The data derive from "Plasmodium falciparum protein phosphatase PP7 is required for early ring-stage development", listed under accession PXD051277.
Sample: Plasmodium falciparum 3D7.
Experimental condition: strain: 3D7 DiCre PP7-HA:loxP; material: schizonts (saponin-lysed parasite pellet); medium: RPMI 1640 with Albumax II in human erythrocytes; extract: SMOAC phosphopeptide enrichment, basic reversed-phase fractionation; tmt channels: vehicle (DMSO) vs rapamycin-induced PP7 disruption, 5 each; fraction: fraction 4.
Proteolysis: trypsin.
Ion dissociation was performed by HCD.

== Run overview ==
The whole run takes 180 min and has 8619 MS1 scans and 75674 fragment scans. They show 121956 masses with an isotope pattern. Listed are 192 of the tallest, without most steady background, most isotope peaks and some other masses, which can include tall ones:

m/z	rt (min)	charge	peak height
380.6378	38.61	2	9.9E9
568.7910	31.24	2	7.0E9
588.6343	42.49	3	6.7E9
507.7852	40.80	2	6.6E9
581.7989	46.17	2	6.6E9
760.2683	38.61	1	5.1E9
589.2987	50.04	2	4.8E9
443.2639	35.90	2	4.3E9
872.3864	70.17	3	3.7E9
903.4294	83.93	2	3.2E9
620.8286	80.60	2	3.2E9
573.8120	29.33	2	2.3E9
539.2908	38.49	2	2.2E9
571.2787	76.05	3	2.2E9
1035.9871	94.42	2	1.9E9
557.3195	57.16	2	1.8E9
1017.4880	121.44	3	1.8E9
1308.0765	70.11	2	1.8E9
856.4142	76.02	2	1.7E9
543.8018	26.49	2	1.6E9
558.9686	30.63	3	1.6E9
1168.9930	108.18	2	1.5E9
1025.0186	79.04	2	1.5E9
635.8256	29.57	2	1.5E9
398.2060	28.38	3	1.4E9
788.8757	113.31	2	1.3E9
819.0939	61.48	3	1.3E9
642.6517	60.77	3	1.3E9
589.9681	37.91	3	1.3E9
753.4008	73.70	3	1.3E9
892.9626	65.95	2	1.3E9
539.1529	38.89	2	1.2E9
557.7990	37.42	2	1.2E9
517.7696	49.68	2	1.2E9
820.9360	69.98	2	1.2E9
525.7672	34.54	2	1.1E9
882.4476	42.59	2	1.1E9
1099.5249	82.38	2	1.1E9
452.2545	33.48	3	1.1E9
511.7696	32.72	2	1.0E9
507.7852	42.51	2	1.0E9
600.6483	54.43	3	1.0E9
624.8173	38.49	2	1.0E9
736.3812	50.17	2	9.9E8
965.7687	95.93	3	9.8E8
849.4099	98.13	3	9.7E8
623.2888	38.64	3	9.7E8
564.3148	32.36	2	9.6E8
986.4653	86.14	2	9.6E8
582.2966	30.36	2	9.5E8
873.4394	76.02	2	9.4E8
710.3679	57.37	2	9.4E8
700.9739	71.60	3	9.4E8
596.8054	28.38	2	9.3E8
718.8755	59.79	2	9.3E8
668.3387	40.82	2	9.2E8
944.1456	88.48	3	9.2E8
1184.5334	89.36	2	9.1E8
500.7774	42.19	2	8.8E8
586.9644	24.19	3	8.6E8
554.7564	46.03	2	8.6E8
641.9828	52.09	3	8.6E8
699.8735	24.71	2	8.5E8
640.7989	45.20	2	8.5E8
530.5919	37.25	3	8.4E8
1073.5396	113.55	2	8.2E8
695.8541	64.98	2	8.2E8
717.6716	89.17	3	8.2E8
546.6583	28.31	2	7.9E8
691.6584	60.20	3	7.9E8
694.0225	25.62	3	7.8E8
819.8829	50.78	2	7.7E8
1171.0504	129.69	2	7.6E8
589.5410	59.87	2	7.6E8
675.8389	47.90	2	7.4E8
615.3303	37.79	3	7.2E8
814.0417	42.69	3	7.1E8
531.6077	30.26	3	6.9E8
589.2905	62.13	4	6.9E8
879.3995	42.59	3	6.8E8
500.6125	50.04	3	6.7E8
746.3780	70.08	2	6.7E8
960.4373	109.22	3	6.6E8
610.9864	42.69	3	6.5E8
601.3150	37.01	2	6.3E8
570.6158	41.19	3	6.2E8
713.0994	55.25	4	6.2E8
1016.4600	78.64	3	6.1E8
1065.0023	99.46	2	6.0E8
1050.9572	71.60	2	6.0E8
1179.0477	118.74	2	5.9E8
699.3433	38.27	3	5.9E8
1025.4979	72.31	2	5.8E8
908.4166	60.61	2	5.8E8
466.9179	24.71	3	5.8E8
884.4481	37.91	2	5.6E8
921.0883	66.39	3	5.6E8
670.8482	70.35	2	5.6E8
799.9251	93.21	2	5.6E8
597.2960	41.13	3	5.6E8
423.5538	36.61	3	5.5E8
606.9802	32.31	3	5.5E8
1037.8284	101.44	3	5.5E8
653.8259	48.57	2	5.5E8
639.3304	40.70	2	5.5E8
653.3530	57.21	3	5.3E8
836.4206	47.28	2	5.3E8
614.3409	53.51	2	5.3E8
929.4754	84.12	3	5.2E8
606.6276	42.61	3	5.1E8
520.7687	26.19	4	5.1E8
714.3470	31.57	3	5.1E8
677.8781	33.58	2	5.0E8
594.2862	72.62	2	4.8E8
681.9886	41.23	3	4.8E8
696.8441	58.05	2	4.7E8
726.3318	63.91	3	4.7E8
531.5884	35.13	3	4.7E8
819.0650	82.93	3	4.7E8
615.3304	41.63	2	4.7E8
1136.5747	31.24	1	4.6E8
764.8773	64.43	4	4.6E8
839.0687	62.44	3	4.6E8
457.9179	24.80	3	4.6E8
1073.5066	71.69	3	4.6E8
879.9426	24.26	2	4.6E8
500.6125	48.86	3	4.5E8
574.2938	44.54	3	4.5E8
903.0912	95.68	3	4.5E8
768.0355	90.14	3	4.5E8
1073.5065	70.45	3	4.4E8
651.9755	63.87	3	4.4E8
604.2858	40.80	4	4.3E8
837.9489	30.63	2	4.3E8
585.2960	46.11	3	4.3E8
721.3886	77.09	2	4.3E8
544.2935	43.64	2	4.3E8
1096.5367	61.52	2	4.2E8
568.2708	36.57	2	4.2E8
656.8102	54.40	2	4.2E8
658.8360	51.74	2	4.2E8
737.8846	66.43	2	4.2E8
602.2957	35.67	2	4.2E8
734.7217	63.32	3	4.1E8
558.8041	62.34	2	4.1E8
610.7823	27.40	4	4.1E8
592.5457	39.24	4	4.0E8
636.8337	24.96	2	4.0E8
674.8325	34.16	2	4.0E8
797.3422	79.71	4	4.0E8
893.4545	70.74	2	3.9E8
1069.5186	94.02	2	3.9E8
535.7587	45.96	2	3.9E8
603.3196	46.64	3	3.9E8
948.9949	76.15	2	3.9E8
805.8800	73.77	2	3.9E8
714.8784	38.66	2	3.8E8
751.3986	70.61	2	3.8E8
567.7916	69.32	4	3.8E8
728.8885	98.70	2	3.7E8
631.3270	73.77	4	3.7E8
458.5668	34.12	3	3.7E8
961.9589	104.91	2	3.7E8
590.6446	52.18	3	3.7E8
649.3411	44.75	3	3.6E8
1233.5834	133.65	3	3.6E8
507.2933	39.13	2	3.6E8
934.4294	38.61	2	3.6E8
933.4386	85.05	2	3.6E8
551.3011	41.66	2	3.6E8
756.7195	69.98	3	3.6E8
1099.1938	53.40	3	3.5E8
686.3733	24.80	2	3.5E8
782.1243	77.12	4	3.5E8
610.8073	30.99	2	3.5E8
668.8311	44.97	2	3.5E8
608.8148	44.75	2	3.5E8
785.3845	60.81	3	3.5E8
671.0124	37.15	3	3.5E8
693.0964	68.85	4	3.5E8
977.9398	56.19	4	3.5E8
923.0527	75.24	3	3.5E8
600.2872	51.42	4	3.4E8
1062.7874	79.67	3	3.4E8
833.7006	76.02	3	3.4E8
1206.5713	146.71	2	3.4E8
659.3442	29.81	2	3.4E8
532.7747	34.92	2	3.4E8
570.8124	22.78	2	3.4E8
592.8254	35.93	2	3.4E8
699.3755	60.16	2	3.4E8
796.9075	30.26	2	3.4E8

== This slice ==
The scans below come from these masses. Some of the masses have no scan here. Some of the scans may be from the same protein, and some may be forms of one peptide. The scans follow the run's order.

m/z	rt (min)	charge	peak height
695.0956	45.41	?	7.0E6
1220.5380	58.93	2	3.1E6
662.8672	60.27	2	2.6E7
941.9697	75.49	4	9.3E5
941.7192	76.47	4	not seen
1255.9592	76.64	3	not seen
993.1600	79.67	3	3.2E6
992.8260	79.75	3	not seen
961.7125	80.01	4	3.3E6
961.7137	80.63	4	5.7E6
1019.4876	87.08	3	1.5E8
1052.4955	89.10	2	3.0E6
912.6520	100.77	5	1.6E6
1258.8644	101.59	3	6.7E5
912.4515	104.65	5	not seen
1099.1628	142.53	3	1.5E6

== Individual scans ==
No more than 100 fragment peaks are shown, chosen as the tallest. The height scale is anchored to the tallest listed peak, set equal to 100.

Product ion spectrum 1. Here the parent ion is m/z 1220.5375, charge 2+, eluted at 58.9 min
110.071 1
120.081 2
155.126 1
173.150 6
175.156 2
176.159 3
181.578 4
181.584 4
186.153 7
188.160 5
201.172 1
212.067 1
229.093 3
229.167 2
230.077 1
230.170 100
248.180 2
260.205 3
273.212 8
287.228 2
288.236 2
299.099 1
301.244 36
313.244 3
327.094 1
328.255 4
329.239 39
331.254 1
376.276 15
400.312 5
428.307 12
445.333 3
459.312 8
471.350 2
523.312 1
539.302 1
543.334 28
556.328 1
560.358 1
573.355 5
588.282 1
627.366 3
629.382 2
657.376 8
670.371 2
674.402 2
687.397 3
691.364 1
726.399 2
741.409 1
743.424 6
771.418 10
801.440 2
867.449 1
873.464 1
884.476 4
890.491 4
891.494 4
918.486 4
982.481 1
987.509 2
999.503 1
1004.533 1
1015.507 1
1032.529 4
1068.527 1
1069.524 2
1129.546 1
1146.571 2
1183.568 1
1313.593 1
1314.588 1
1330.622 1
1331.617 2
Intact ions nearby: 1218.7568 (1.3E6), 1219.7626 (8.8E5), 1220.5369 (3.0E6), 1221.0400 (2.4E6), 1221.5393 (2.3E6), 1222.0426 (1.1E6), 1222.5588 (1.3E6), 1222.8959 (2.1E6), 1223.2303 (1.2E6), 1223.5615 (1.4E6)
Possible identities: {"[TMT6plex]-VVDNNFNNS[Phospho]DM[Oxidation]NNNM[Oxidation]K[TMT6plex]": "very strong, 99%"}
Explained peaks:
m/z 120.081: immonium F
m/z 229.093: NN internal
m/z 230.077: DN internal
m/z 230.170: tag ion
m/z 301.244: a1
m/z 329.239: b1
m/z 376.276: y1
m/z 400.312: a2
m/z 428.307: b2
m/z 459.312: y2-CH4SO
m/z 523.312: y2
m/z 543.334: b3
m/z 573.355: y3-CH4SO
m/z 629.382: a4
m/z 657.376: b4
m/z 687.397: y4-CH4SO
m/z 743.424: a5
m/z 771.418: b5
m/z 801.440: y5-CH4SO
m/z 890.491: a6
m/z 891.494: a6 M+1
m/z 918.486: b6
m/z 1004.533: a7
m/z 1015.507: b7-NH3
m/z 1032.529: b7
m/z 1129.546: b8-NH3
m/z 1146.571: b8
m/z 1330.622: b10-H3PO4
m/z 1331.617: b10-H3PO4 M+1

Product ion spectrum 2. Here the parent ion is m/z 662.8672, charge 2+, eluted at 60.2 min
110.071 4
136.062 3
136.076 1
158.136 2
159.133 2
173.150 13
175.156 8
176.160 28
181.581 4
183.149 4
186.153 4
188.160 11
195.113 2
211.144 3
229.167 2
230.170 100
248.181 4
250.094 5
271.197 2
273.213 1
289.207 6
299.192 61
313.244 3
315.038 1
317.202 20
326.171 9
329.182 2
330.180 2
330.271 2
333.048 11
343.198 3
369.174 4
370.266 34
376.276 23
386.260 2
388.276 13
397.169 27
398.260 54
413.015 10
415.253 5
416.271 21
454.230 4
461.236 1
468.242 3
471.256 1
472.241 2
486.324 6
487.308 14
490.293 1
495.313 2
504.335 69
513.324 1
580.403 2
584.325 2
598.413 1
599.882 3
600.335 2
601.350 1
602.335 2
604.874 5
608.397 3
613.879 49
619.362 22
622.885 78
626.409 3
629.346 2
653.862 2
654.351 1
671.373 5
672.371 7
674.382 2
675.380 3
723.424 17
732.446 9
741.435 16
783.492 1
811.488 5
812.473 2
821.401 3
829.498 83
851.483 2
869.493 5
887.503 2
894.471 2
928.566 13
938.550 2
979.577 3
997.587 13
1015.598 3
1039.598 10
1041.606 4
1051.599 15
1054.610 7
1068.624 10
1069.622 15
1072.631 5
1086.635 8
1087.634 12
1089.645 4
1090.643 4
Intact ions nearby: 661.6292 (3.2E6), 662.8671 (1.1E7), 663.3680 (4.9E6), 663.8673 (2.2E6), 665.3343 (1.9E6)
Possible identities: {"[TMT6plex]-S[Phospho]VPLDQK[TMT6plex]": "very strong, 99%"}
Explained peaks:
m/z 230.170: tag ion
m/z 326.171: PLD internal
m/z 369.174: a1
m/z 376.276: y1
m/z 397.169: b1
m/z 398.260: b2-H3PO4
m/z 415.253: y5²⁺
m/z 454.230: PLDQ internal
m/z 468.242: a2
m/z 486.324: y2-H2O
m/z 487.308: y2-NH3
m/z 495.313: b3-H3PO4
m/z 504.335: y2
m/z 601.350: y3-H2O
m/z 602.335: y3-NH3
m/z 608.397: b4-H3PO4
m/z 613.879: p-H3PO4²⁺
m/z 619.362: y3
m/z 653.862: p-H2O²⁺
m/z 654.351: p-NH3²⁺
m/z 723.424: b5-H3PO4
m/z 732.446: y4
m/z 811.488: y5-H2O
m/z 812.473: y5-NH3
m/z 821.401: b5
m/z 829.498: y5
m/z 851.483: b6-H3PO4
m/z 928.566: y6

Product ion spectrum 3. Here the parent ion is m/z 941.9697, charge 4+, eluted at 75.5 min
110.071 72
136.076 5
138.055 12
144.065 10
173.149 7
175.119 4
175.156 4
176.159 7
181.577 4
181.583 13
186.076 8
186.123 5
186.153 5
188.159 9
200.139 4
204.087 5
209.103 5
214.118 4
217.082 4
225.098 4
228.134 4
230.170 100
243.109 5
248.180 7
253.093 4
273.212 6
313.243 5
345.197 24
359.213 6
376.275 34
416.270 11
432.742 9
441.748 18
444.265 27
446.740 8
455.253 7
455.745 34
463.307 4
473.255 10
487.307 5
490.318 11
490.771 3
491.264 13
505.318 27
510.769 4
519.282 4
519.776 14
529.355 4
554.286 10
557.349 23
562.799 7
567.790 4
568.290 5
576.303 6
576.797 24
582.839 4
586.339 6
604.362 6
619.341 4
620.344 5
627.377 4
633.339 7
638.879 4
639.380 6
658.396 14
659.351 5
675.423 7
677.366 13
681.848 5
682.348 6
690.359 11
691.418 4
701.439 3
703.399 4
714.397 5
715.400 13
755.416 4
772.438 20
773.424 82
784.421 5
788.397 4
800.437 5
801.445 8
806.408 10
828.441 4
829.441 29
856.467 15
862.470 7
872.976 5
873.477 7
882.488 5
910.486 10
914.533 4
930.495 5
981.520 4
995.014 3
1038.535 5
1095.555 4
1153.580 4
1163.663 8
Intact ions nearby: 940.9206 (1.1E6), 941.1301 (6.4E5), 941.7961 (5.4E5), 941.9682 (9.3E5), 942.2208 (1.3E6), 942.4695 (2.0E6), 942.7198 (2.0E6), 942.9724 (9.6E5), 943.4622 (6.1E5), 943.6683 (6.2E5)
Possible identities: {"[TMT6plex]-DVITN[Deamidated]HAGNINVNS[Phospho]ENGSNVEIK[TMT6plex]EGDEK[TMT6plex]": "strong, 90%"}
Explained peaks:
m/z 110.071: immonium H
m/z 186.123: NV-CO internal
m/z 200.139: NI-CO internal
m/z 209.103: HA internal
m/z 214.118: NV internal
m/z 217.082: TN[Deamidated] internal
m/z 225.098: N[Deamidated]H-CO internal
m/z 228.134: NI internal
m/z 230.170: tag ion
m/z 243.109: AGN internal
m/z 253.093: N[Deamidated]H internal
m/z 345.197: b1
m/z 376.275: y1
m/z 416.270: a2
m/z 444.265: b2
m/z 446.740: b6-H2O²⁺
m/z 455.745: b6²⁺
m/z 487.307: y2-H2O
m/z 491.264: b7²⁺
m/z 505.318: y2
m/z 510.769: b8-H2O²⁺
m/z 519.776: b8²⁺
m/z 529.355: a3
m/z 557.349: b3
m/z 567.790: b9-H2O²⁺
m/z 568.290: b9-H2O²⁺ M+1
m/z 576.797: b9²⁺
m/z 620.344: y3
m/z 633.339: b10²⁺
m/z 638.879: y7²⁺
m/z 639.380: y7²⁺ M+1
m/z 658.396: b4
m/z 659.351: y4-H2O
m/z 677.366: y4
m/z 681.848: b11-NH3²⁺
m/z 682.348: b11-NH3²⁺ M+1
m/z 690.359: b11²⁺
m/z 703.399: y8²⁺
m/z 755.416: b5-H2O
m/z 773.424: b5
m/z 788.397: y5-H2O
m/z 801.445: y10-NH3²⁺
m/z 806.408: y5
m/z 872.976: y12-H2O²⁺
m/z 873.477: y12-NH3²⁺
m/z 882.488: a6
m/z 910.486: b6
m/z 930.495: y13-NH3²⁺
m/z 981.520: b7
m/z 995.014: y14-NH3²⁺
m/z 1038.535: b8
m/z 1163.663: y6

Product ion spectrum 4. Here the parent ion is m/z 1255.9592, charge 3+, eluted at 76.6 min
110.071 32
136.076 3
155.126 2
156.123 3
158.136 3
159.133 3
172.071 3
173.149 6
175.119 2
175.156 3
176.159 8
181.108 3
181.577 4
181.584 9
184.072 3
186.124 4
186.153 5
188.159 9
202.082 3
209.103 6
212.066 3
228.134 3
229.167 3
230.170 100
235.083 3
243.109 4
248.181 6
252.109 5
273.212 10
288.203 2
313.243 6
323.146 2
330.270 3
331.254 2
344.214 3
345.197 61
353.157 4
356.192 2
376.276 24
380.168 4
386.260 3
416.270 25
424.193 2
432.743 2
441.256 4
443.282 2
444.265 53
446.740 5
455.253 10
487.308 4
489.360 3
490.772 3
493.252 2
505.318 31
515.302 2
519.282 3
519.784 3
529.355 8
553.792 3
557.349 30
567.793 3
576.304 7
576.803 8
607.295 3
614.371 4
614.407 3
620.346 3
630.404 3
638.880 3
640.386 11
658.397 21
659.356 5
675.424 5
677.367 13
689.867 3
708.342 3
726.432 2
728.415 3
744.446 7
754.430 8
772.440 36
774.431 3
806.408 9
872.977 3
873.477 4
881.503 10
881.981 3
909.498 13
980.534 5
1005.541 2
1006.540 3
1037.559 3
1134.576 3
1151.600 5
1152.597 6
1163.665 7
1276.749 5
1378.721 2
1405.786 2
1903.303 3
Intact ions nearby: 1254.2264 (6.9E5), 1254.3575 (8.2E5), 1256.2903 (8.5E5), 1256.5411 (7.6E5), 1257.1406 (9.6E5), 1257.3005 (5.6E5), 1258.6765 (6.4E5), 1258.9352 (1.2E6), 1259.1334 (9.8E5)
Possible identities: {"[TMT6plex]-DVITNHAGNINVNS[Phospho]EN[Deamidated]GSNVEIK[TMT6plex]EGDEK[TMT6plex] picked at isotope +1": "moderate, 70%", "[TMT6plex]-DVITNHAGNINVN[Deamidated]S[Phospho]ENGSNVEIK[TMT6plex]EGDEK[TMT6plex] picked at isotope +1": "very weak, 5%", "[TMT6plex]-DVITNHAGNINVNSENGS[Phospho]NVEIK[TMT6plex]EGDEK[TMT6plex] picked at isotope +2": "very weak, 5%"}
Explained peaks, assuming the first:
m/z 110.071: immonium H
m/z 172.071: GN internal
m/z 181.108: HA-CO internal
m/z 184.072: SN-H2O internal
m/z 202.082: SN internal
m/z 209.103: HA internal
m/z 228.134: NI internal
m/z 230.170: tag ion
m/z 243.109: AGN internal
m/z 252.109: NH internal
m/z 323.146: NHA internal
m/z 345.197: b1
m/z 353.157: TNH internal
m/z 356.192: AGNI internal
m/z 376.276: y1
m/z 380.168: NHAG internal
m/z 416.270: a2
m/z 424.193: TNHA internal
m/z 444.265: b2
m/z 446.740: b6-NH3²⁺
m/z 455.253: b6²⁺
m/z 487.308: y2-H2O
m/z 490.772: b7²⁺
m/z 505.318: y2
m/z 519.282: b8²⁺
m/z 519.784: b8²⁺ M+1
m/z 529.355: a3
m/z 557.349: b3
m/z 567.793: b9-NH3²⁺
m/z 576.304: b9²⁺
m/z 576.803: b9²⁺ M+1
m/z 620.346: y3
m/z 630.404: a4
m/z 638.880: y7²⁺
m/z 640.386: b4-H2O
m/z 658.397: b4
m/z 659.356: y4-H2O
m/z 677.367: y4
m/z 689.867: b11²⁺
m/z 744.446: a5
m/z 754.430: b5-H2O
m/z 772.440: b5
m/z 806.408: y5
m/z 872.977: y12-H2O²⁺
m/z 873.477: y12-NH3²⁺
m/z 881.503: a6
m/z 881.981: y12²⁺
m/z 909.498: b6
m/z 980.534: b7
m/z 1037.559: b8
m/z 1134.576: b9-NH3
m/z 1151.600: b9
m/z 1152.597: b9 M+1
m/z 1163.665: y6
m/z 1276.749: y7
m/z 1378.721: b11
m/z 1405.786: y8

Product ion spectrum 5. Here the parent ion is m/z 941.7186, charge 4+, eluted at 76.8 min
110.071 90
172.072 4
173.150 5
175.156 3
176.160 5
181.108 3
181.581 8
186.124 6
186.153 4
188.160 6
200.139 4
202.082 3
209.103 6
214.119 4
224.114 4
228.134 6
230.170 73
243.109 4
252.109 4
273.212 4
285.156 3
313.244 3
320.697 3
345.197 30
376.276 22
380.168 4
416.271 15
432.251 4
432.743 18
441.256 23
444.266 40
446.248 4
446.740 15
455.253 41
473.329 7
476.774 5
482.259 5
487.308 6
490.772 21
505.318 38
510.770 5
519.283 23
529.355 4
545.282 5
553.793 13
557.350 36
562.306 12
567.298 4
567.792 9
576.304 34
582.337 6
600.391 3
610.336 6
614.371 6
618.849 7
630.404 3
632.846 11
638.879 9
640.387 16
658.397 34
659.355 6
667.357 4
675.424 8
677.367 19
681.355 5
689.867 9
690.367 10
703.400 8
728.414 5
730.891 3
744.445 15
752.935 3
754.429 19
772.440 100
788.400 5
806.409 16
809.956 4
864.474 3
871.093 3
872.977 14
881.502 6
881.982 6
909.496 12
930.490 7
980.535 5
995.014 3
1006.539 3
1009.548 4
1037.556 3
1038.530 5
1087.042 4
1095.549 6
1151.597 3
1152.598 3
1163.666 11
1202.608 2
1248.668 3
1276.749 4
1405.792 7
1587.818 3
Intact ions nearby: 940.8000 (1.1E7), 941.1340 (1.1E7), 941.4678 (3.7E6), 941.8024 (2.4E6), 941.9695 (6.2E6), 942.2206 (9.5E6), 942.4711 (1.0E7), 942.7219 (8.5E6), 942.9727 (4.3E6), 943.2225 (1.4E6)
Relative to scan 3, the neutral mass is about 1.00 Da lighter. Shared peaks include that scan's b4, y1, y2, y4, y5, y6, y7²⁺ and y8²⁺. Shifted by that mass, divided by the ion's charge: scan 3's b6 to 909.496, b6²⁺ to 455.253, b7 to 980.535, b7²⁺ to 490.772, b8²⁺ to 519.283.
Possible identities: {"[TMT6plex]-DVITNHAGNINVNSENGS[Phospho]NVEIK[TMT6plex]EGDEK[TMT6plex]": "weak, 50%", "[TMT6plex]-DVITNHAGNINVNS[Phospho]ENGSNVEIK[TMT6plex]EGDEK[TMT6plex]": "weak, 40%"}
Explained peaks, assuming the first:
m/z 110.071: immonium H
m/z 172.072: GN internal
m/z 181.108: HA-CO internal
m/z 186.124: NV-CO internal
m/z 200.139: NI-CO internal
m/z 202.082: NS internal
m/z 209.103: HA internal
m/z 214.119: NV internal
m/z 224.114: NH-CO internal
m/z 228.134: NI internal
m/z 230.170: tag ion
m/z 243.109: AGN internal
m/z 252.109: NH internal
m/z 285.156: GNI internal
m/z 345.197: b1
m/z 376.276: y1
m/z 380.168: NHAG internal
m/z 416.271: a2
m/z 444.266: b2
m/z 446.248: b6-H2O²⁺
m/z 446.740: b6-NH3²⁺
m/z 455.253: b6²⁺
m/z 482.259: b7-NH3²⁺
m/z 487.308: y2-H2O
m/z 490.772: b7²⁺
m/z 505.318: y2
m/z 510.770: b8-NH3²⁺
m/z 519.283: b8²⁺
m/z 529.355: a3
m/z 557.350: b3
m/z 567.298: b9-H2O²⁺
m/z 567.792: b9-NH3²⁺
m/z 576.304: b9²⁺
m/z 582.337: y6²⁺
m/z 600.391: EIK[TMT6plex] internal
m/z 630.404: a4
m/z 632.846: b10²⁺
m/z 638.879: y7²⁺
m/z 640.387: b4-H2O
m/z 658.397: b4
m/z 659.355: y4-H2O
m/z 677.367: y4
m/z 681.355: b11-NH3²⁺
m/z 689.867: b11²⁺
m/z 690.367: b11²⁺ M+1
m/z 703.400: y8²⁺
m/z 730.891: b12-NH3²⁺
m/z 744.445: a5
m/z 752.935: y9²⁺
m/z 754.429: b5-H2O
m/z 772.440: b5
m/z 788.400: y5-H2O
m/z 806.409: y5
m/z 809.956: y10²⁺
m/z 872.977: y12-H3PO4²⁺
m/z 881.502: a6
m/z 909.496: b6
m/z 980.535: b7
m/z 1037.556: b8
m/z 1151.597: b9
m/z 1152.598: b9 M+1
m/z 1163.666: y6
m/z 1276.749: y7
m/z 1405.792: y8

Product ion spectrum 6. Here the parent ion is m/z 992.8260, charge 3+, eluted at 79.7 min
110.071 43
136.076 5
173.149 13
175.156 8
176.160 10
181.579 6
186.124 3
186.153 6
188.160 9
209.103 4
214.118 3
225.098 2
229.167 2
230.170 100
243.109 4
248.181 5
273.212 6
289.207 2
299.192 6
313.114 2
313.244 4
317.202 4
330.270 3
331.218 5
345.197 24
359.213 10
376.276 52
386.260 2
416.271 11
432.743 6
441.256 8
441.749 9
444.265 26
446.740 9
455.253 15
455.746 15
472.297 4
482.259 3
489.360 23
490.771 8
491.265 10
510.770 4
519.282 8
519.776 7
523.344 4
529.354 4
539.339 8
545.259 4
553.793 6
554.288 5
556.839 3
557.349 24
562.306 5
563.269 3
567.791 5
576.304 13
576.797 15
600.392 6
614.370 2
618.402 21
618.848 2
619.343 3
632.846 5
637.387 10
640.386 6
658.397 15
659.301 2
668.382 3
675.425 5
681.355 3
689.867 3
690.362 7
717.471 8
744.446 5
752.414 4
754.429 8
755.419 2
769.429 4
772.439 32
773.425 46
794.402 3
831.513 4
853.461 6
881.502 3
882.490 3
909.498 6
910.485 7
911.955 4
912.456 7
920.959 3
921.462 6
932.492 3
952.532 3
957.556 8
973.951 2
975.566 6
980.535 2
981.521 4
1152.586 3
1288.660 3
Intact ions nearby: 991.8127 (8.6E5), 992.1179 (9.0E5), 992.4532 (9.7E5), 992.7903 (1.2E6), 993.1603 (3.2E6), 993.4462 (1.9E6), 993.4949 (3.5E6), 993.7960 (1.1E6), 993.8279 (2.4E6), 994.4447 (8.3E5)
Against scan 3, this peptide measures about 788.39 Da lighter. Shared peaks include that scan's b1, b2, b3, b4 and y1.
Possible identities: {"[TMT6plex]-DVITNHAGNINVNS[Phospho]ENGSNVEIK[TMT6plex]": "weak, 60%", "[TMT6plex]-DVITNHAGNINVNSENGS[Phospho]NVEIK[TMT6plex]": "very weak, 30%"}
Explained peaks, assuming the first:
m/z 110.071: immonium H
m/z 186.124: NV-CO internal
m/z 209.103: HA internal
m/z 214.118: NV internal
m/z 230.170: tag ion
m/z 243.109: AGN internal
m/z 317.202: a1
m/z 345.197: b1
m/z 376.276: y1
m/z 416.271: a2
m/z 444.265: b2
m/z 446.740: b6-NH3²⁺
m/z 455.253: b6²⁺
m/z 482.259: b7-NH3²⁺
m/z 489.360: y2
m/z 490.771: b7²⁺
m/z 510.770: b8-NH3²⁺
m/z 519.282: b8²⁺
m/z 529.354: a3
m/z 539.339: b3-H2O
m/z 557.349: b3
m/z 567.791: b9-NH3²⁺
m/z 576.304: b9²⁺
m/z 600.392: y3-H2O
m/z 618.402: y3
m/z 632.846: b10²⁺
m/z 640.386: b4-H2O
m/z 658.397: b4
m/z 681.355: b11-NH3²⁺
m/z 689.867: b11²⁺
m/z 717.471: y4
m/z 744.446: a5
m/z 754.429: b5-H2O
m/z 755.419: b5-NH3
m/z 772.439: b5
m/z 831.513: y5
m/z 881.502: a6
m/z 909.498: b6
m/z 957.556: y7-H2O
m/z 975.566: y7
m/z 980.535: b7

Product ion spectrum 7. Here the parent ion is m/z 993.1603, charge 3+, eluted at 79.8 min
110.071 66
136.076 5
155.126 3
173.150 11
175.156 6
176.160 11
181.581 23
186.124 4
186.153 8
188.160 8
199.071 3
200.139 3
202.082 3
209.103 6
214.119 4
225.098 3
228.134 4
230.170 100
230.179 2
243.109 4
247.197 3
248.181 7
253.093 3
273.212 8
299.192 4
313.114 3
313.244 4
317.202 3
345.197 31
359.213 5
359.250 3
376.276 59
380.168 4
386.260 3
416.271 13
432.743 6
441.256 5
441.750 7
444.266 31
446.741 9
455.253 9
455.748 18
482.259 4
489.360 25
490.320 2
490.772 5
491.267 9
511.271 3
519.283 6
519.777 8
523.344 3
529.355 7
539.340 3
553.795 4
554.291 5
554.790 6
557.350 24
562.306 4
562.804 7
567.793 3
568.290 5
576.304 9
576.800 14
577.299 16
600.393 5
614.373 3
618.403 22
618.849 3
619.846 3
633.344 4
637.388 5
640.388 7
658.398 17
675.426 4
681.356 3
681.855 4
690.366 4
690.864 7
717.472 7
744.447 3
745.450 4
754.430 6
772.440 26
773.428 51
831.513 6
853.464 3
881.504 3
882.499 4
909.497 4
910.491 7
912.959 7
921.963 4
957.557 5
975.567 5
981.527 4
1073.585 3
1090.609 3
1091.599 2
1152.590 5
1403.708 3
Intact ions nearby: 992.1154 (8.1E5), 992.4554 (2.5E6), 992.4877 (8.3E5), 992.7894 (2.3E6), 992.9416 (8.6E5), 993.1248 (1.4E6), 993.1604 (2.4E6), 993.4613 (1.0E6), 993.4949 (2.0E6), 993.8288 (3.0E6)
Compared with scan 3, the neutral mass is about 787.39 Da lighter. The peaks in common include that scan's b1, b2, b3, b4, b9²⁺, b10²⁺, b11²⁺ and y1.
Possible identities: {"[TMT6plex]-DVITNHAGN[Deamidated]INVNS[Phospho]ENGSNVEIK[TMT6plex]": "moderate, 75%", "[TMT6plex]-DVITNHAGNINVNS[Phospho]EN[Deamidated]GSNVEIK[TMT6plex]": "very weak, 5%", "[TMT6plex]-DVITN[Deamidated]HAGNINVNS[Phospho]ENGSNVEIK[TMT6plex]": "very weak, 5%"}
Explained peaks, assuming the first:
m/z 110.071: immonium H
m/z 186.124: NV-CO internal
m/z 200.139: IN-CO internal
m/z 202.082: SN internal
m/z 209.103: HA internal
m/z 214.119: NV internal
m/z 228.134: IN internal
m/z 230.170: tag ion
m/z 317.202: a1
m/z 345.197: b1
m/z 359.250: y1-NH3
m/z 376.276: y1
m/z 380.168: NHAG internal
m/z 416.271: a2
m/z 444.266: b2
m/z 446.741: b6-NH3²⁺
m/z 455.253: b6²⁺
m/z 482.259: b7-NH3²⁺
m/z 489.360: y2
m/z 490.772: b7²⁺
m/z 519.283: b8²⁺
m/z 529.355: a3
m/z 539.340: b3-H2O
m/z 557.350: b3
m/z 567.793: b9-H2O²⁺
m/z 568.290: b9-H2O²⁺ M+1
m/z 576.800: b9²⁺
m/z 577.299: b9²⁺ M+1
m/z 600.393: y3-H2O
m/z 618.403: y3
m/z 633.344: b10²⁺
m/z 640.388: b4-H2O
m/z 658.398: b4
m/z 681.356: b11-H2O²⁺
m/z 681.855: b11-H2O²⁺ M+1
m/z 690.366: b11²⁺
m/z 690.864: b11²⁺ M+1
m/z 717.472: y4
m/z 744.447: a5
m/z 754.430: b5-H2O
m/z 772.440: b5
m/z 831.513: y5
m/z 881.504: a6
m/z 909.497: b6
m/z 957.557: y7-H2O
m/z 975.567: y7
m/z 1152.590: b9

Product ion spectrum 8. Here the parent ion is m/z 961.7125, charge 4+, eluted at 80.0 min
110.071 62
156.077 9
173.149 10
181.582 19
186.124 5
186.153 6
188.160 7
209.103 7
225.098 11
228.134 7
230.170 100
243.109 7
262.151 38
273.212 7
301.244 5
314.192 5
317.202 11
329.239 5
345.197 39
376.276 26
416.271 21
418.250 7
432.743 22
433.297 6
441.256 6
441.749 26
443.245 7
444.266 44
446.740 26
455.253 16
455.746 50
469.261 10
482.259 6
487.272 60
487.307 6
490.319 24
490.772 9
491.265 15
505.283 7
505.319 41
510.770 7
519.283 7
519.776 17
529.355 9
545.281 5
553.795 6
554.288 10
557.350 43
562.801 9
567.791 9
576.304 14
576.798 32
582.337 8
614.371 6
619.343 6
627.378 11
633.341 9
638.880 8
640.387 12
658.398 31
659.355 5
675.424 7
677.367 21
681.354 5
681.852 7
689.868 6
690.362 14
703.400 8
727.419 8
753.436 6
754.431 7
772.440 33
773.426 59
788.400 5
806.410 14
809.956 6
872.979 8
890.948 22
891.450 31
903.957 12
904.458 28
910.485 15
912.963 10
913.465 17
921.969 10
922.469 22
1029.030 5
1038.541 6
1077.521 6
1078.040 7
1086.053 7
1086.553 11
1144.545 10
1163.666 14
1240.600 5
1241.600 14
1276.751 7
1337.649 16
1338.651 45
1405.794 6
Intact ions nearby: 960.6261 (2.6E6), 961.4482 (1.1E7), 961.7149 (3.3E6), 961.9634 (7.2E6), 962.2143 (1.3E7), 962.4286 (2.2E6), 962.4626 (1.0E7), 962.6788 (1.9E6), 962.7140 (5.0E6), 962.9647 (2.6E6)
Compared with scan 3, this peptide measures about 78.97 Da heavier. Recurring here: that scan's b4, y1, y2, y4, y5, y6, y7²⁺ and y8²⁺.
Possible identities: {"[TMT6plex]-DVITNHAGNINVNS[Phospho]ENGS[Phospho]NVEIK[TMT6plex]EGDEK[TMT6plex]": "very strong, 99%"}
Explained peaks:
m/z 110.071: immonium H
m/z 209.103: HA internal
m/z 228.134: NI internal
m/z 230.170: tag ion
m/z 243.109: AGN internal
m/z 317.202: a1
m/z 345.197: b1
m/z 376.276: y1
m/z 416.271: a2
m/z 444.266: b2
m/z 446.740: b6-NH3²⁺
m/z 455.253: b6²⁺
m/z 482.259: b7-NH3²⁺
m/z 487.307: y2-H2O
m/z 490.772: b7²⁺
m/z 505.319: y2
m/z 510.770: b8-NH3²⁺
m/z 519.283: b8²⁺
m/z 529.355: a3
m/z 557.350: b3
m/z 567.791: b9-NH3²⁺
m/z 576.304: b9²⁺
m/z 582.337: y6²⁺
m/z 638.880: y7²⁺
m/z 640.387: b4-H2O
m/z 658.398: b4
m/z 659.355: y4-H2O
m/z 677.367: y4
m/z 681.354: b11-NH3²⁺
m/z 681.852: b11-NH3²⁺ M+1
m/z 689.868: b11²⁺
m/z 703.400: y8²⁺
m/z 754.431: b5-H2O
m/z 772.440: b5
m/z 788.400: y5-H2O
m/z 806.410: y5
m/z 809.956: y10²⁺
m/z 872.979: y12-H3PO4²⁺
m/z 912.963: y12-H2O²⁺
m/z 913.465: y12-H2O²⁺ M+1
m/z 921.969: y12²⁺
m/z 1163.666: y6
m/z 1241.600: y18-H3PO4²⁺
m/z 1276.751: y7
m/z 1405.794: y8

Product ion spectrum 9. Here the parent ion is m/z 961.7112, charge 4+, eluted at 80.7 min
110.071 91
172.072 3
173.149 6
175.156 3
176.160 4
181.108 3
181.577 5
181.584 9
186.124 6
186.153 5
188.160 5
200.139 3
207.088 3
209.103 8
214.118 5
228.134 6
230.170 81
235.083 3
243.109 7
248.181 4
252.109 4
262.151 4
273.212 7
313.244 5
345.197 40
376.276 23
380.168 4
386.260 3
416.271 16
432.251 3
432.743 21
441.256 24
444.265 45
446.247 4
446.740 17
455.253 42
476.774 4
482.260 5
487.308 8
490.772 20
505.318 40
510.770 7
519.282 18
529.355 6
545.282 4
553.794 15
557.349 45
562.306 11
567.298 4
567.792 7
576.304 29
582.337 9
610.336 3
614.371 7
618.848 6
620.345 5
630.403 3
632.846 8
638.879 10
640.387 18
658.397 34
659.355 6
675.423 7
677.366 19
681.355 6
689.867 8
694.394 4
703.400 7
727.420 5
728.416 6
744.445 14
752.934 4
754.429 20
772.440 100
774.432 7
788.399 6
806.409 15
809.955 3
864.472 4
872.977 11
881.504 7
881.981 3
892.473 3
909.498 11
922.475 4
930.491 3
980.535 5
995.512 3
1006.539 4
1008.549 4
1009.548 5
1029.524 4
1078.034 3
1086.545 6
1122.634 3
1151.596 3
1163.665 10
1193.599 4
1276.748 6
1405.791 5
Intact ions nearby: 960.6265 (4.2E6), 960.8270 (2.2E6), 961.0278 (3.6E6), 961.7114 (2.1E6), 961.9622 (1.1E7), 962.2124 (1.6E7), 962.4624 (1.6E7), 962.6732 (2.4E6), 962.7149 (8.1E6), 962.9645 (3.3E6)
The same precursor as scan 8. Recurring here: that scan's y5, y6, y6²⁺, y7, y7²⁺, y8, y8²⁺ and y10²⁺.
Possible identities: {"[TMT6plex]-DVITNHAGNINVNS[Phospho]ENGS[Phospho]NVEIK[TMT6plex]EGDEK[TMT6plex]": "very strong, 99%"}
Explained peaks:
m/z 110.071: immonium H
m/z 172.072: GN internal
m/z 181.108: HA-CO internal
m/z 186.124: NV-CO internal
m/z 200.139: NI-CO internal
m/z 209.103: HA internal
m/z 214.118: NV internal
m/z 228.134: NI internal
m/z 230.170: tag ion
m/z 243.109: AGN internal
m/z 252.109: NH internal
m/z 345.197: b1
m/z 376.276: y1
m/z 380.168: NHAG internal
m/z 416.271: a2
m/z 444.265: b2
m/z 446.247: b6-H2O²⁺
m/z 446.740: b6-NH3²⁺
m/z 455.253: b6²⁺
m/z 482.260: b7-NH3²⁺
m/z 487.308: y2-H2O
m/z 490.772: b7²⁺
m/z 505.318: y2
m/z 510.770: b8-NH3²⁺
m/z 519.282: b8²⁺
m/z 529.355: a3
m/z 557.349: b3
m/z 567.298: b9-H2O²⁺
m/z 567.792: b9-NH3²⁺
m/z 576.304: b9²⁺
m/z 582.337: y6²⁺
m/z 620.345: y3
m/z 630.403: a4
m/z 632.846: b10²⁺
m/z 638.879: y7²⁺
m/z 640.387: b4-H2O
m/z 658.397: b4
m/z 659.355: y4-H2O
m/z 677.366: y4
m/z 681.355: b11-NH3²⁺
m/z 689.867: b11²⁺
m/z 694.394: y8-H2O²⁺
m/z 703.400: y8²⁺
m/z 744.445: a5
m/z 752.934: y9²⁺
m/z 754.429: b5-H2O
m/z 772.440: b5
m/z 788.399: y5-H2O
m/z 806.409: y5
m/z 809.955: y10²⁺
m/z 872.977: y12-H3PO4²⁺
m/z 881.504: a6
m/z 892.473: b6-NH3
m/z 909.498: b6
m/z 980.535: b7
m/z 1151.596: b9
m/z 1163.665: y6
m/z 1276.748: y7
m/z 1405.791: y8

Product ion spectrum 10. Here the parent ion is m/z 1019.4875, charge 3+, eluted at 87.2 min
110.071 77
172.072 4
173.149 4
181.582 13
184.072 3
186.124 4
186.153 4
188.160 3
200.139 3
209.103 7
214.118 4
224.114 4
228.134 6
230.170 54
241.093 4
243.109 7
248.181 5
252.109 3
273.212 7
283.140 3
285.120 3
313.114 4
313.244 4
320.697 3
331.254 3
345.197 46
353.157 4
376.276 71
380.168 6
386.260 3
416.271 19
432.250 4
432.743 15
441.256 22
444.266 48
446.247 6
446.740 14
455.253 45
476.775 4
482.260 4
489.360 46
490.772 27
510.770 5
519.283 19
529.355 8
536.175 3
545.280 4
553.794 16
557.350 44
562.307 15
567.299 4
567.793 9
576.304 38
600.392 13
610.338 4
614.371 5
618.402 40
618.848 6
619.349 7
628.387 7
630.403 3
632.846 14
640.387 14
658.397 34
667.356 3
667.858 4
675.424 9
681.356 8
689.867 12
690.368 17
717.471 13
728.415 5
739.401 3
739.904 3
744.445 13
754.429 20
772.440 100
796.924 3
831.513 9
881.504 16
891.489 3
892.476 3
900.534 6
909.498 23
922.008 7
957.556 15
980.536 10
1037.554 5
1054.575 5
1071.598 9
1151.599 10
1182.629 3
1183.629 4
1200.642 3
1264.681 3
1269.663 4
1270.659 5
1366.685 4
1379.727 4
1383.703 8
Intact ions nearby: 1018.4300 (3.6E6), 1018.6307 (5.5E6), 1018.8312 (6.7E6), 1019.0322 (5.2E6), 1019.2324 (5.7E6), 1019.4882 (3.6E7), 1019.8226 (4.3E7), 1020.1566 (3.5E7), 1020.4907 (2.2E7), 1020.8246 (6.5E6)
Relative to scan 9, the neutral mass is about 787.38 Da lighter. Recurring here: that scan's b7, b7²⁺, b8²⁺, b9, b9²⁺, b10²⁺, b11²⁺ and y1. Moved by the same mass: that scan's y8 to 618.402 (y3 here).
Possible identities: {"[TMT6plex]-DVITNHAGNINVNS[Phospho]ENGS[Phospho]NVEIK[TMT6plex]": "very strong, 99%"}
Explained peaks:
m/z 110.071: immonium H
m/z 172.072: GN internal
m/z 186.124: NV-CO internal
m/z 200.139: NI-CO internal
m/z 209.103: HA internal
m/z 214.118: NV internal
m/z 224.114: NH-CO internal
m/z 228.134: NI internal
m/z 230.170: tag ion
m/z 243.109: AGN internal
m/z 252.109: NH internal
m/z 345.197: b1
m/z 353.157: TNH internal
m/z 376.276: y1
m/z 380.168: NHAG internal
m/z 416.271: a2
m/z 444.266: b2
m/z 446.247: b6-H2O²⁺
m/z 446.740: b6-NH3²⁺
m/z 455.253: b6²⁺
m/z 482.260: b7-NH3²⁺
m/z 489.360: y2
m/z 490.772: b7²⁺
m/z 510.770: b8-NH3²⁺
m/z 519.283: b8²⁺
m/z 529.355: a3
m/z 557.350: b3
m/z 567.299: b9-H2O²⁺
m/z 567.793: b9-NH3²⁺
m/z 576.304: b9²⁺
m/z 600.392: y3-H2O
m/z 618.402: y3
m/z 630.403: a4
m/z 632.846: b10²⁺
m/z 640.387: b4-H2O
m/z 658.397: b4
m/z 681.356: b11-NH3²⁺
m/z 689.867: b11²⁺
m/z 690.368: b11²⁺ M+1
m/z 717.471: y4
m/z 739.401: b12²⁺
m/z 739.904: b12²⁺ M+1
m/z 744.445: a5
m/z 754.429: b5-H2O
m/z 772.440: b5
m/z 831.513: y5
m/z 881.504: a6
m/z 891.489: b6-H2O
m/z 892.476: b6-NH3
m/z 900.534: y6-H3PO4
m/z 909.498: b6
m/z 957.556: y7-H3PO4
m/z 980.536: b7
m/z 1037.554: b8
m/z 1071.598: y8-H3PO4
m/z 1151.599: b9
m/z 1200.642: y9-H3PO4
m/z 1264.681: b10

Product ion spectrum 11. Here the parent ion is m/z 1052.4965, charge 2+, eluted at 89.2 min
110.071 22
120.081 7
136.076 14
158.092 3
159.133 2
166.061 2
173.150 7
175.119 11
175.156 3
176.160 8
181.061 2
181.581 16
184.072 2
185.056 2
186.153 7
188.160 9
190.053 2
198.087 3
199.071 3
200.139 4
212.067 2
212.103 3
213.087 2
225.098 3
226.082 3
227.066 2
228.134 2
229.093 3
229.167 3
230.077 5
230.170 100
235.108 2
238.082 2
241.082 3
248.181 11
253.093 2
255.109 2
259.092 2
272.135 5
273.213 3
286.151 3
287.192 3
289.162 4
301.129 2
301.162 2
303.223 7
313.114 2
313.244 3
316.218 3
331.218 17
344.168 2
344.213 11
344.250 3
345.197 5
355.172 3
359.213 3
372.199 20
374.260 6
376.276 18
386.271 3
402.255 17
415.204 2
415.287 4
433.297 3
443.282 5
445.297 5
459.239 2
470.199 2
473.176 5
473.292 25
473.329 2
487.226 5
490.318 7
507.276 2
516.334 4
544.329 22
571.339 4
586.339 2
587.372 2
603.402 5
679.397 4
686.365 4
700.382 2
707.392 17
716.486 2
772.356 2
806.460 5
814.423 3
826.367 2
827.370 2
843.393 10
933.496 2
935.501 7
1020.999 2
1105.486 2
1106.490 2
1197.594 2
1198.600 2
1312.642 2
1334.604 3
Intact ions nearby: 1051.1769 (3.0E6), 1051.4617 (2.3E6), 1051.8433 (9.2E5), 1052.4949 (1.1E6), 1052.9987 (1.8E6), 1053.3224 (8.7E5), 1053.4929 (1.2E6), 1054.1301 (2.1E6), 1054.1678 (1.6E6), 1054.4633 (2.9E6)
Possible identities: {"[TMT6plex]-TAAAYVEFDNIEDM[Oxidation]NR": "very strong, 99%"}
Explained peaks:
m/z 120.081: immonium F
m/z 136.076: immonium Y
m/z 158.092: y1-NH3
m/z 175.119: y1
m/z 230.170: tag ion
m/z 272.135: y2-NH3
m/z 289.162: y2
m/z 303.223: a1
m/z 331.218: b1
m/z 372.199: y3-CH4SO
m/z 374.260: a2
m/z 402.255: b2
m/z 445.297: a3
m/z 473.292: b3
m/z 487.226: y4-CH4SO
m/z 516.334: a4
m/z 544.329: b4
m/z 679.397: a5
m/z 707.392: b5
m/z 806.460: b6
m/z 843.393: y7-CH4SO
m/z 935.501: b7
m/z 1105.486: y9-CH4SO
m/z 1106.490: y9-CH4SO M+1
m/z 1197.594: b9
m/z 1198.600: b9 M+1

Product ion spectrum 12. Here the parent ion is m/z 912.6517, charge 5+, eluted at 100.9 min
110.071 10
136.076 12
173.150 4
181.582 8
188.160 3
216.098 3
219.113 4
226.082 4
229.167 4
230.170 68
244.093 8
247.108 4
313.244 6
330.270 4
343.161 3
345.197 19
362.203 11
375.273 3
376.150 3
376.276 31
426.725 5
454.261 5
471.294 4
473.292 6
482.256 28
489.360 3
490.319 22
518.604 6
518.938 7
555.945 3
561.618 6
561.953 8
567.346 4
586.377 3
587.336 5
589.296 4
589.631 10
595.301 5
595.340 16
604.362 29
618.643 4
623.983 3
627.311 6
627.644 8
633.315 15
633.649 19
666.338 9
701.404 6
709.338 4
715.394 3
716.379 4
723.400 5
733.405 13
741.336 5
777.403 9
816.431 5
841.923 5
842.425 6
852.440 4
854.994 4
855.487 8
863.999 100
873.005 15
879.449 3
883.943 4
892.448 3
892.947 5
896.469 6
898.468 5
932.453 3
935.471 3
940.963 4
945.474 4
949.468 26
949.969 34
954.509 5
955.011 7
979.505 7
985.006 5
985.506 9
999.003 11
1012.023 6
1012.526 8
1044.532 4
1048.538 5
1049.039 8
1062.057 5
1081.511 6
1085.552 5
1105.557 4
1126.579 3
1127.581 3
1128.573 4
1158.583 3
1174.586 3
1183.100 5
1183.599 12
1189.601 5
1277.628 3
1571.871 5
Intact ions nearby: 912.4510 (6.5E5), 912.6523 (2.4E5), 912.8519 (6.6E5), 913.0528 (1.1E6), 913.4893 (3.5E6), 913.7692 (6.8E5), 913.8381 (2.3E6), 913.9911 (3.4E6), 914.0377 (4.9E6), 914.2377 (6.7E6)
Possible identities: {"[TMT6plex]-DHIQENDK[TMT6plex]DETNVVNEVDLK[TMT6plex]DDEVT[Phospho]YENNK[TMT6plex] picked at isotope +1": "very strong, 98%"}
Explained peaks:
m/z 110.071: immonium H
m/z 136.076: immonium Y
m/z 216.098: TN internal
m/z 226.082: EN-H2O internal
m/z 230.170: tag ion
m/z 244.093: EN internal
m/z 343.161: VNE internal
m/z 345.197: b1
m/z 362.203: b4²⁺
m/z 376.276: y1
m/z 426.725: b5²⁺
m/z 454.261: a2
m/z 473.292: y2-NH3
m/z 482.256: b2
m/z 490.319: y2
m/z 518.604: b9³⁺
m/z 518.938: b9³⁺ M+1
m/z 561.618: b10³⁺
m/z 561.953: b10³⁺ M+1
m/z 567.346: a3
m/z 586.377: DLK[TMT6plex] internal
m/z 587.336: y3-NH3
m/z 595.301: b11³⁺
m/z 595.340: b3
m/z 604.362: y3
m/z 633.315: b12³⁺
m/z 633.649: b12³⁺ M+1
m/z 666.338: b13³⁺
m/z 701.404: DLK[TMT6plex]D internal
m/z 715.394: y4-H2O
m/z 716.379: y4-NH3
m/z 723.400: b4
m/z 733.405: y4
m/z 777.403: b9²⁺
m/z 841.923: b10²⁺
m/z 842.425: b10²⁺ M+1
m/z 852.440: b5
m/z 879.449: y5-NH3
m/z 892.448: b11²⁺
m/z 892.947: b11²⁺ M+1
m/z 896.469: y5
m/z 940.963: b12-NH3²⁺
m/z 949.468: b12²⁺
m/z 949.969: b12²⁺ M+1
m/z 954.509: y12-H3PO4²⁺
m/z 955.011: y12-H3PO4²⁺ M+1
m/z 979.505: y6-H3PO4
m/z 999.003: b13²⁺
m/z 1012.023: y13-H3PO4²⁺
m/z 1012.526: y13-H3PO4²⁺ M+1
m/z 1048.538: b14²⁺
m/z 1049.039: b14²⁺ M+1
m/z 1081.511: b7
m/z 1105.557: b15²⁺
m/z 1183.100: y16-H3PO4²⁺
m/z 1183.599: y16-H3PO4²⁺ M+1

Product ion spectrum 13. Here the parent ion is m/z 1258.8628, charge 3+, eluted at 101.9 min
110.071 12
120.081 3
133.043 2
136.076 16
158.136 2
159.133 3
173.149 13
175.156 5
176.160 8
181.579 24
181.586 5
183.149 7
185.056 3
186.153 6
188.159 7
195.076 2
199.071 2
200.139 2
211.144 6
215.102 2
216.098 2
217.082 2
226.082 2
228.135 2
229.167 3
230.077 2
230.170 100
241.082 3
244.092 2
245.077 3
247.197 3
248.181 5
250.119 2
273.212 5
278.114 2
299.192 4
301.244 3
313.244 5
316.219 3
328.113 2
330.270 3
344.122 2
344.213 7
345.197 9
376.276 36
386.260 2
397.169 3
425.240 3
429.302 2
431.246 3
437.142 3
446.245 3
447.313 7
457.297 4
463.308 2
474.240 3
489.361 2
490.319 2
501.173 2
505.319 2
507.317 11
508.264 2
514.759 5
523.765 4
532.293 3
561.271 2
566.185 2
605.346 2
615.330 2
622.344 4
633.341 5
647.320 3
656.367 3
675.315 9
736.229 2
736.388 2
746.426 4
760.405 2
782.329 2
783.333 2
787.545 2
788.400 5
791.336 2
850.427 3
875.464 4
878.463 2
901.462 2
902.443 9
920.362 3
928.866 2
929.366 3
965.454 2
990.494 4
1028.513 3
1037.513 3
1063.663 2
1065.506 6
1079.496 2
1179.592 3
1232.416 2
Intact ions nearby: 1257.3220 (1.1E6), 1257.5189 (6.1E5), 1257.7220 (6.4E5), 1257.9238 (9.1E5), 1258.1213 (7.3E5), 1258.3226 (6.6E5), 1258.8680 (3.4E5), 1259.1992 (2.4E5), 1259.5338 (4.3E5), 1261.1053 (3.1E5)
Possible identities: {"[TMT6plex]-SSNRWADMC[Carbamidomethyl]EDC[Carbamidomethyl]DAPLVDT[Phospho]YNDNNDMK[TMT6plex]": "weak, 50%", "[TMT6plex]-S[Phospho]SNRWADMC[Carbamidomethyl]EDC[Carbamidomethyl]DAPLVDTYNDNNDMK[TMT6plex]": "very weak, 25%", "[TMT6plex]-SSNRWADMC[Carbamidomethyl]EDC[Carbamidomethyl]DAPLVDTY[Phospho]NDNNDMK[TMT6plex]": "very weak, 15%"}
Explained peaks, assuming the first:
m/z 133.043: immonium C(cam)
m/z 136.076: immonium Y
m/z 230.170: tag ion
m/z 376.276: y1
m/z 507.317: y2
m/z 514.759: b7-H2O²⁺
m/z 523.765: b7²⁺
m/z 622.344: y3
m/z 656.367: b4-H2O
m/z 736.388: y4
m/z 782.329: b11-H2O²⁺
m/z 791.336: b11²⁺
m/z 850.427: y5
m/z 928.866: b13²⁺
m/z 929.366: b13²⁺ M+1
m/z 965.454: y6
m/z 1028.513: b7-H2O
m/z 1079.496: y7

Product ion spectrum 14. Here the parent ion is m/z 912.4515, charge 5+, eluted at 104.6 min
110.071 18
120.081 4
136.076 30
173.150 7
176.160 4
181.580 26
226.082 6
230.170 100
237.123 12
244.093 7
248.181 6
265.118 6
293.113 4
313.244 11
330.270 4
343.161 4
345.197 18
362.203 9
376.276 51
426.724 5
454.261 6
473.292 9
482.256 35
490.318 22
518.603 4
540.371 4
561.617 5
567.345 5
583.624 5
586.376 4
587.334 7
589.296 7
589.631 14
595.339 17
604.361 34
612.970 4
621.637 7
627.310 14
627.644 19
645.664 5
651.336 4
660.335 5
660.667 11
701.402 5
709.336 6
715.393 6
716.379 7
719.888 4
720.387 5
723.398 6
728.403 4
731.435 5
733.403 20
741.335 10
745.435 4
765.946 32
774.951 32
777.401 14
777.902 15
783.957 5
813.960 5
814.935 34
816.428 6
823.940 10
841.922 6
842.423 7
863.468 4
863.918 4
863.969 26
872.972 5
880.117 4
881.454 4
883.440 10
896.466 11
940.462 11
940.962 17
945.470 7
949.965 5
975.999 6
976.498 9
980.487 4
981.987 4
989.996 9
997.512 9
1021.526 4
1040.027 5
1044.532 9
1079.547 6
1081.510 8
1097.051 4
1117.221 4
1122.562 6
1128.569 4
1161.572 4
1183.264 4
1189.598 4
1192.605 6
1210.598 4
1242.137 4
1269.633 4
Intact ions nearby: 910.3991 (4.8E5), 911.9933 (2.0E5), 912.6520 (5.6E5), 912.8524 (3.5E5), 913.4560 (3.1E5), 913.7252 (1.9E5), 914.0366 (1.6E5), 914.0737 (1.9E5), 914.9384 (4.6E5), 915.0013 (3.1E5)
Possible identities: {"[TMT6plex]-DHIQENDK[TMT6plex]DET[Phospho]NVVNEVDLK[TMT6plex]DDEVTYENNK[TMT6plex]": "very strong, 99%"}
Explained peaks:
m/z 110.071: immonium H
m/z 136.076: immonium Y
m/z 230.170: tag ion
m/z 343.161: VNE internal
m/z 345.197: b1
m/z 362.203: b4²⁺
m/z 376.276: y1
m/z 426.724: b5²⁺
m/z 454.261: a2
m/z 473.292: y2-NH3
m/z 482.256: b2
m/z 490.318: y2
m/z 518.603: b9³⁺
m/z 561.617: b10³⁺
m/z 567.345: a3
m/z 586.376: DLK[TMT6plex] internal
m/z 587.334: y3-NH3
m/z 595.339: b3
m/z 604.361: y3
m/z 701.402: DLK[TMT6plex]D internal
m/z 715.393: y4-H2O
m/z 716.379: y4-NH3
m/z 719.888: b8²⁺
m/z 720.387: b8²⁺ M+1
m/z 723.398: b4
m/z 733.403: y4
m/z 777.401: b9²⁺
m/z 777.902: b9²⁺ M+1
m/z 841.922: b10²⁺
m/z 842.423: b10²⁺ M+1
m/z 883.440: b11-H3PO4²⁺
m/z 896.466: y5
m/z 940.462: b12-H3PO4²⁺
m/z 940.962: b12-H3PO4²⁺ M+1
m/z 980.487: y6-NH3
m/z 989.996: b13-H3PO4²⁺
m/z 997.512: y6
m/z 1079.547: y7-NH3
m/z 1081.510: b7
m/z 1210.598: b17-H3PO4²⁺

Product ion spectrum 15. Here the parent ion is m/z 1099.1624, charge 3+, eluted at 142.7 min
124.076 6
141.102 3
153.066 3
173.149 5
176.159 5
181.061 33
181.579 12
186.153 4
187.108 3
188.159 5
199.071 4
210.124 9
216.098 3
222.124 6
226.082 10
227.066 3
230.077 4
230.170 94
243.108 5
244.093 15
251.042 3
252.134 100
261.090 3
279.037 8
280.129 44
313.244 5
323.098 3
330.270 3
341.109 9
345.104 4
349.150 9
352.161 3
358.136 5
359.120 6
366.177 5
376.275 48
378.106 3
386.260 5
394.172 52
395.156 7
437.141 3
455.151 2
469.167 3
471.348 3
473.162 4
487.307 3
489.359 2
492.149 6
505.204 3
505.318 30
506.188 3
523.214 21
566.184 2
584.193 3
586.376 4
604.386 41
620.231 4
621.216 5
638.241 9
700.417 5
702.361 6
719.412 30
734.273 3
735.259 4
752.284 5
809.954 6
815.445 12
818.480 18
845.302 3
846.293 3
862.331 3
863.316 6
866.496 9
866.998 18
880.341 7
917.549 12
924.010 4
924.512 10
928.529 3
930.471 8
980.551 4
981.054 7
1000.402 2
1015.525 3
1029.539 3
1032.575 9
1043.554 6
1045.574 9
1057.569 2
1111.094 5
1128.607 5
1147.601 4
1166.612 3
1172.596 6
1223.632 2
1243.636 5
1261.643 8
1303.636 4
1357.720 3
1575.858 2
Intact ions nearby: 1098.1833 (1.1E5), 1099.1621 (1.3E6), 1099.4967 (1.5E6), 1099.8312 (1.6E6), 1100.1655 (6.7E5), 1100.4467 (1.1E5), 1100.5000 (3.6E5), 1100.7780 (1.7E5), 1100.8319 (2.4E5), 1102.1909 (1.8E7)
Possible identities: {"[Acetyl]-S[Phospho]S[Phospho]VNEDNQMELDLK[TMT6plex]NDDVVDVEK[TMT6plex]": "very strong, 99%"}
Explained peaks:
m/z 230.170: tag ion
m/z 279.037: b2-H3PO4
m/z 341.109: NED-H2O internal
m/z 345.104: NDD internal
m/z 358.136: DNQ internal
m/z 359.120: NED internal
m/z 376.275: y1
m/z 378.106: b3-H3PO4
m/z 473.162: NEDN internal
m/z 487.307: y2-H2O
m/z 492.149: b4-H3PO4
m/z 505.318: y2
m/z 586.376: y3-H2O
m/z 604.386: y3
m/z 700.417: DLK[TMT6plex]N internal
m/z 702.361: K[TMT6plex]NDD internal
m/z 719.412: y4
m/z 809.954: y10²⁺
m/z 818.480: y5
m/z 866.496: y11²⁺
m/z 866.998: y11²⁺ M+1
m/z 917.549: y6
m/z 924.010: y12²⁺
m/z 980.551: y13²⁺
m/z 981.054: y13²⁺ M+1
m/z 1032.575: y7
m/z 1147.601: y8
m/z 1243.636: y9-H2O
m/z 1261.643: y9

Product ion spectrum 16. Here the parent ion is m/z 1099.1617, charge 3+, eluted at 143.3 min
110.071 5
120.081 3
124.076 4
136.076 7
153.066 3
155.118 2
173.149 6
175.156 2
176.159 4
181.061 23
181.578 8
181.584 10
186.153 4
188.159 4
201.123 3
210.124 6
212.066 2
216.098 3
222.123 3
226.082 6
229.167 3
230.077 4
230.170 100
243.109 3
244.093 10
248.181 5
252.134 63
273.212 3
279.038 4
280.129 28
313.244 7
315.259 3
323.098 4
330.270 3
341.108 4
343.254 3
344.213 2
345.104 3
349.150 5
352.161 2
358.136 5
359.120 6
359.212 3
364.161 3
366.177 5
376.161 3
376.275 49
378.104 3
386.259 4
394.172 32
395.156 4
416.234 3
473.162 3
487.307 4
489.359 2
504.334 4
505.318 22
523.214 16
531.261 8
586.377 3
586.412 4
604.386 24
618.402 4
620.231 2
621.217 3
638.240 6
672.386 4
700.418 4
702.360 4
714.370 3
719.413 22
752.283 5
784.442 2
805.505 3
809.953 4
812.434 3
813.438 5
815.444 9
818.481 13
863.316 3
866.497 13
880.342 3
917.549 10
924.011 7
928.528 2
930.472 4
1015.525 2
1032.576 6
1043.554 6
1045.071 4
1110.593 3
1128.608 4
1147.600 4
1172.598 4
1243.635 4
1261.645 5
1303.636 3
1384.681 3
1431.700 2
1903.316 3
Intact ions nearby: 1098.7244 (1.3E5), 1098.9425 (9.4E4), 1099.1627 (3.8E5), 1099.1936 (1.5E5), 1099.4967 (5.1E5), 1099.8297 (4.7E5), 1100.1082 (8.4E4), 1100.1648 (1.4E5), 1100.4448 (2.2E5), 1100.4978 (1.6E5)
Same precursor as scan 15. Shared peaks include that scan's y5, y6, y7, y8, y9, y10²⁺, y11²⁺ and y12²⁺.
Possible identities: {"[Acetyl]-S[Phospho]S[Phospho]VNEDNQMELDLK[TMT6plex]NDDVVDVEK[TMT6plex]": "very strong, 99%"}
Explained peaks:
m/z 230.170: tag ion
m/z 279.038: b2-H3PO4
m/z 341.108: NED-H2O internal
m/z 345.104: NDD internal
m/z 358.136: DNQ internal
m/z 359.120: NED internal
m/z 376.275: y1
m/z 378.104: b3-H3PO4
m/z 473.162: NEDN internal
m/z 487.307: y2-H2O
m/z 505.318: y2
m/z 586.377: y3-H2O
m/z 604.386: y3
m/z 700.418: DLK[TMT6plex]N internal
m/z 702.360: K[TMT6plex]NDD internal
m/z 719.413: y4
m/z 809.953: y10²⁺
m/z 818.481: y5
m/z 866.497: y11²⁺
m/z 917.549: y6
m/z 924.011: y12²⁺
m/z 1032.576: y7
m/z 1045.071: y14²⁺
m/z 1110.593: y15²⁺
m/z 1147.600: y8
m/z 1243.635: y9-H2O
m/z 1261.645: y9

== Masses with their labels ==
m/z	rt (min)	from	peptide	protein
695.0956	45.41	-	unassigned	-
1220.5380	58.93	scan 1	[TMT6plex]-VVDNNFNNS[Phospho]DM[Oxidation]NNNM[Oxidation]K[TMT6plex]	RNA-binding protein, putative (Q8IIQ7)
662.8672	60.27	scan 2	[TMT6plex]-S[Phospho]VPLDQK[TMT6plex]	RNA-binding protein, putative (Q8IIQ7)
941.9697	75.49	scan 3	[TMT6plex]-DVITN[Deamidated]HAGNINVNS[Phospho]ENGSNVEIK[TMT6plex]EGDEK[TMT6plex]	RNA-binding protein, putative (Q8IIQ7)
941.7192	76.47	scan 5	[TMT6plex]-DVITNHAGNINVNSENGS[Phospho]NVEIK[TMT6plex]EGDEK[TMT6plex] (site uncertain)	RNA-binding protein, putative (Q8IIQ7)
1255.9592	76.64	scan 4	[TMT6plex]-DVITNHAGNINVNS[Phospho]EN[Deamidated]GSNVEIK[TMT6plex]EGDEK[TMT6plex] picked at isotope +1 (modification uncertain)	RNA-binding protein, putative (Q8IIQ7)
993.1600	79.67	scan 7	[TMT6plex]-DVITNHAGN[Deamidated]INVNS[Phospho]ENGSNVEIK[TMT6plex] (uncertain)	RNA-binding protein, putative (Q8IIQ7)
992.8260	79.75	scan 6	[TMT6plex]-DVITNHAGNINVNS[Phospho]ENGSNVEIK[TMT6plex] (site uncertain)	RNA-binding protein, putative (Q8IIQ7)
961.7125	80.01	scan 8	[TMT6plex]-DVITNHAGNINVNS[Phospho]ENGS[Phospho]NVEIK[TMT6plex]EGDEK[TMT6plex]	RNA-binding protein, putative (Q8IIQ7)
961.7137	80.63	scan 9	[TMT6plex]-DVITNHAGNINVNS[Phospho]ENGS[Phospho]NVEIK[TMT6plex]EGDEK[TMT6plex]	RNA-binding protein, putative (Q8IIQ7)
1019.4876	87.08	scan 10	[TMT6plex]-DVITNHAGNINVNS[Phospho]ENGS[Phospho]NVEIK[TMT6plex]	RNA-binding protein, putative (Q8IIQ7)
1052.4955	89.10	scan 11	[TMT6plex]-TAAAYVEFDNIEDM[Oxidation]NR	RNA-binding protein, putative (Q8IIQ7)
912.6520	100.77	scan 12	[TMT6plex]-DHIQENDK[TMT6plex]DETNVVNEVDLK[TMT6plex]DDEVT[Phospho]YENNK[TMT6plex] picked at isotope +1	RNA-binding protein, putative (Q8IIQ7)
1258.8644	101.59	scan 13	[TMT6plex]-SSNRWADMC[Carbamidomethyl]EDC[Carbamidomethyl]DAPLVDT[Phospho]YNDNNDMK[TMT6plex] (site uncertain)	RNA-binding protein, putative (Q8IIQ7)
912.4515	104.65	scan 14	[TMT6plex]-DHIQENDK[TMT6plex]DET[Phospho]NVVNEVDLK[TMT6plex]DDEVTYENNK[TMT6plex]	RNA-binding protein, putative (Q8IIQ7)
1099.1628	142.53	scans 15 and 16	[Acetyl]-S[Phospho]S[Phospho]VNEDNQMELDLK[TMT6plex]NDDVVDVEK[TMT6plex]	RNA-binding protein, putative (Q8IIQ7)

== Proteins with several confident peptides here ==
- Scans 1, 2, 3, 4, 5, 6, 7, 8, 9, 10, 11, 12, 13, 14, 15 and 16: 8 peptides of RNA-binding protein, putative (PF3D7_1110400, Q8IIQ7). These scans cover residues 2-82, 88-114, 117-132, 187-202 and 435-441 of its 1483 residues.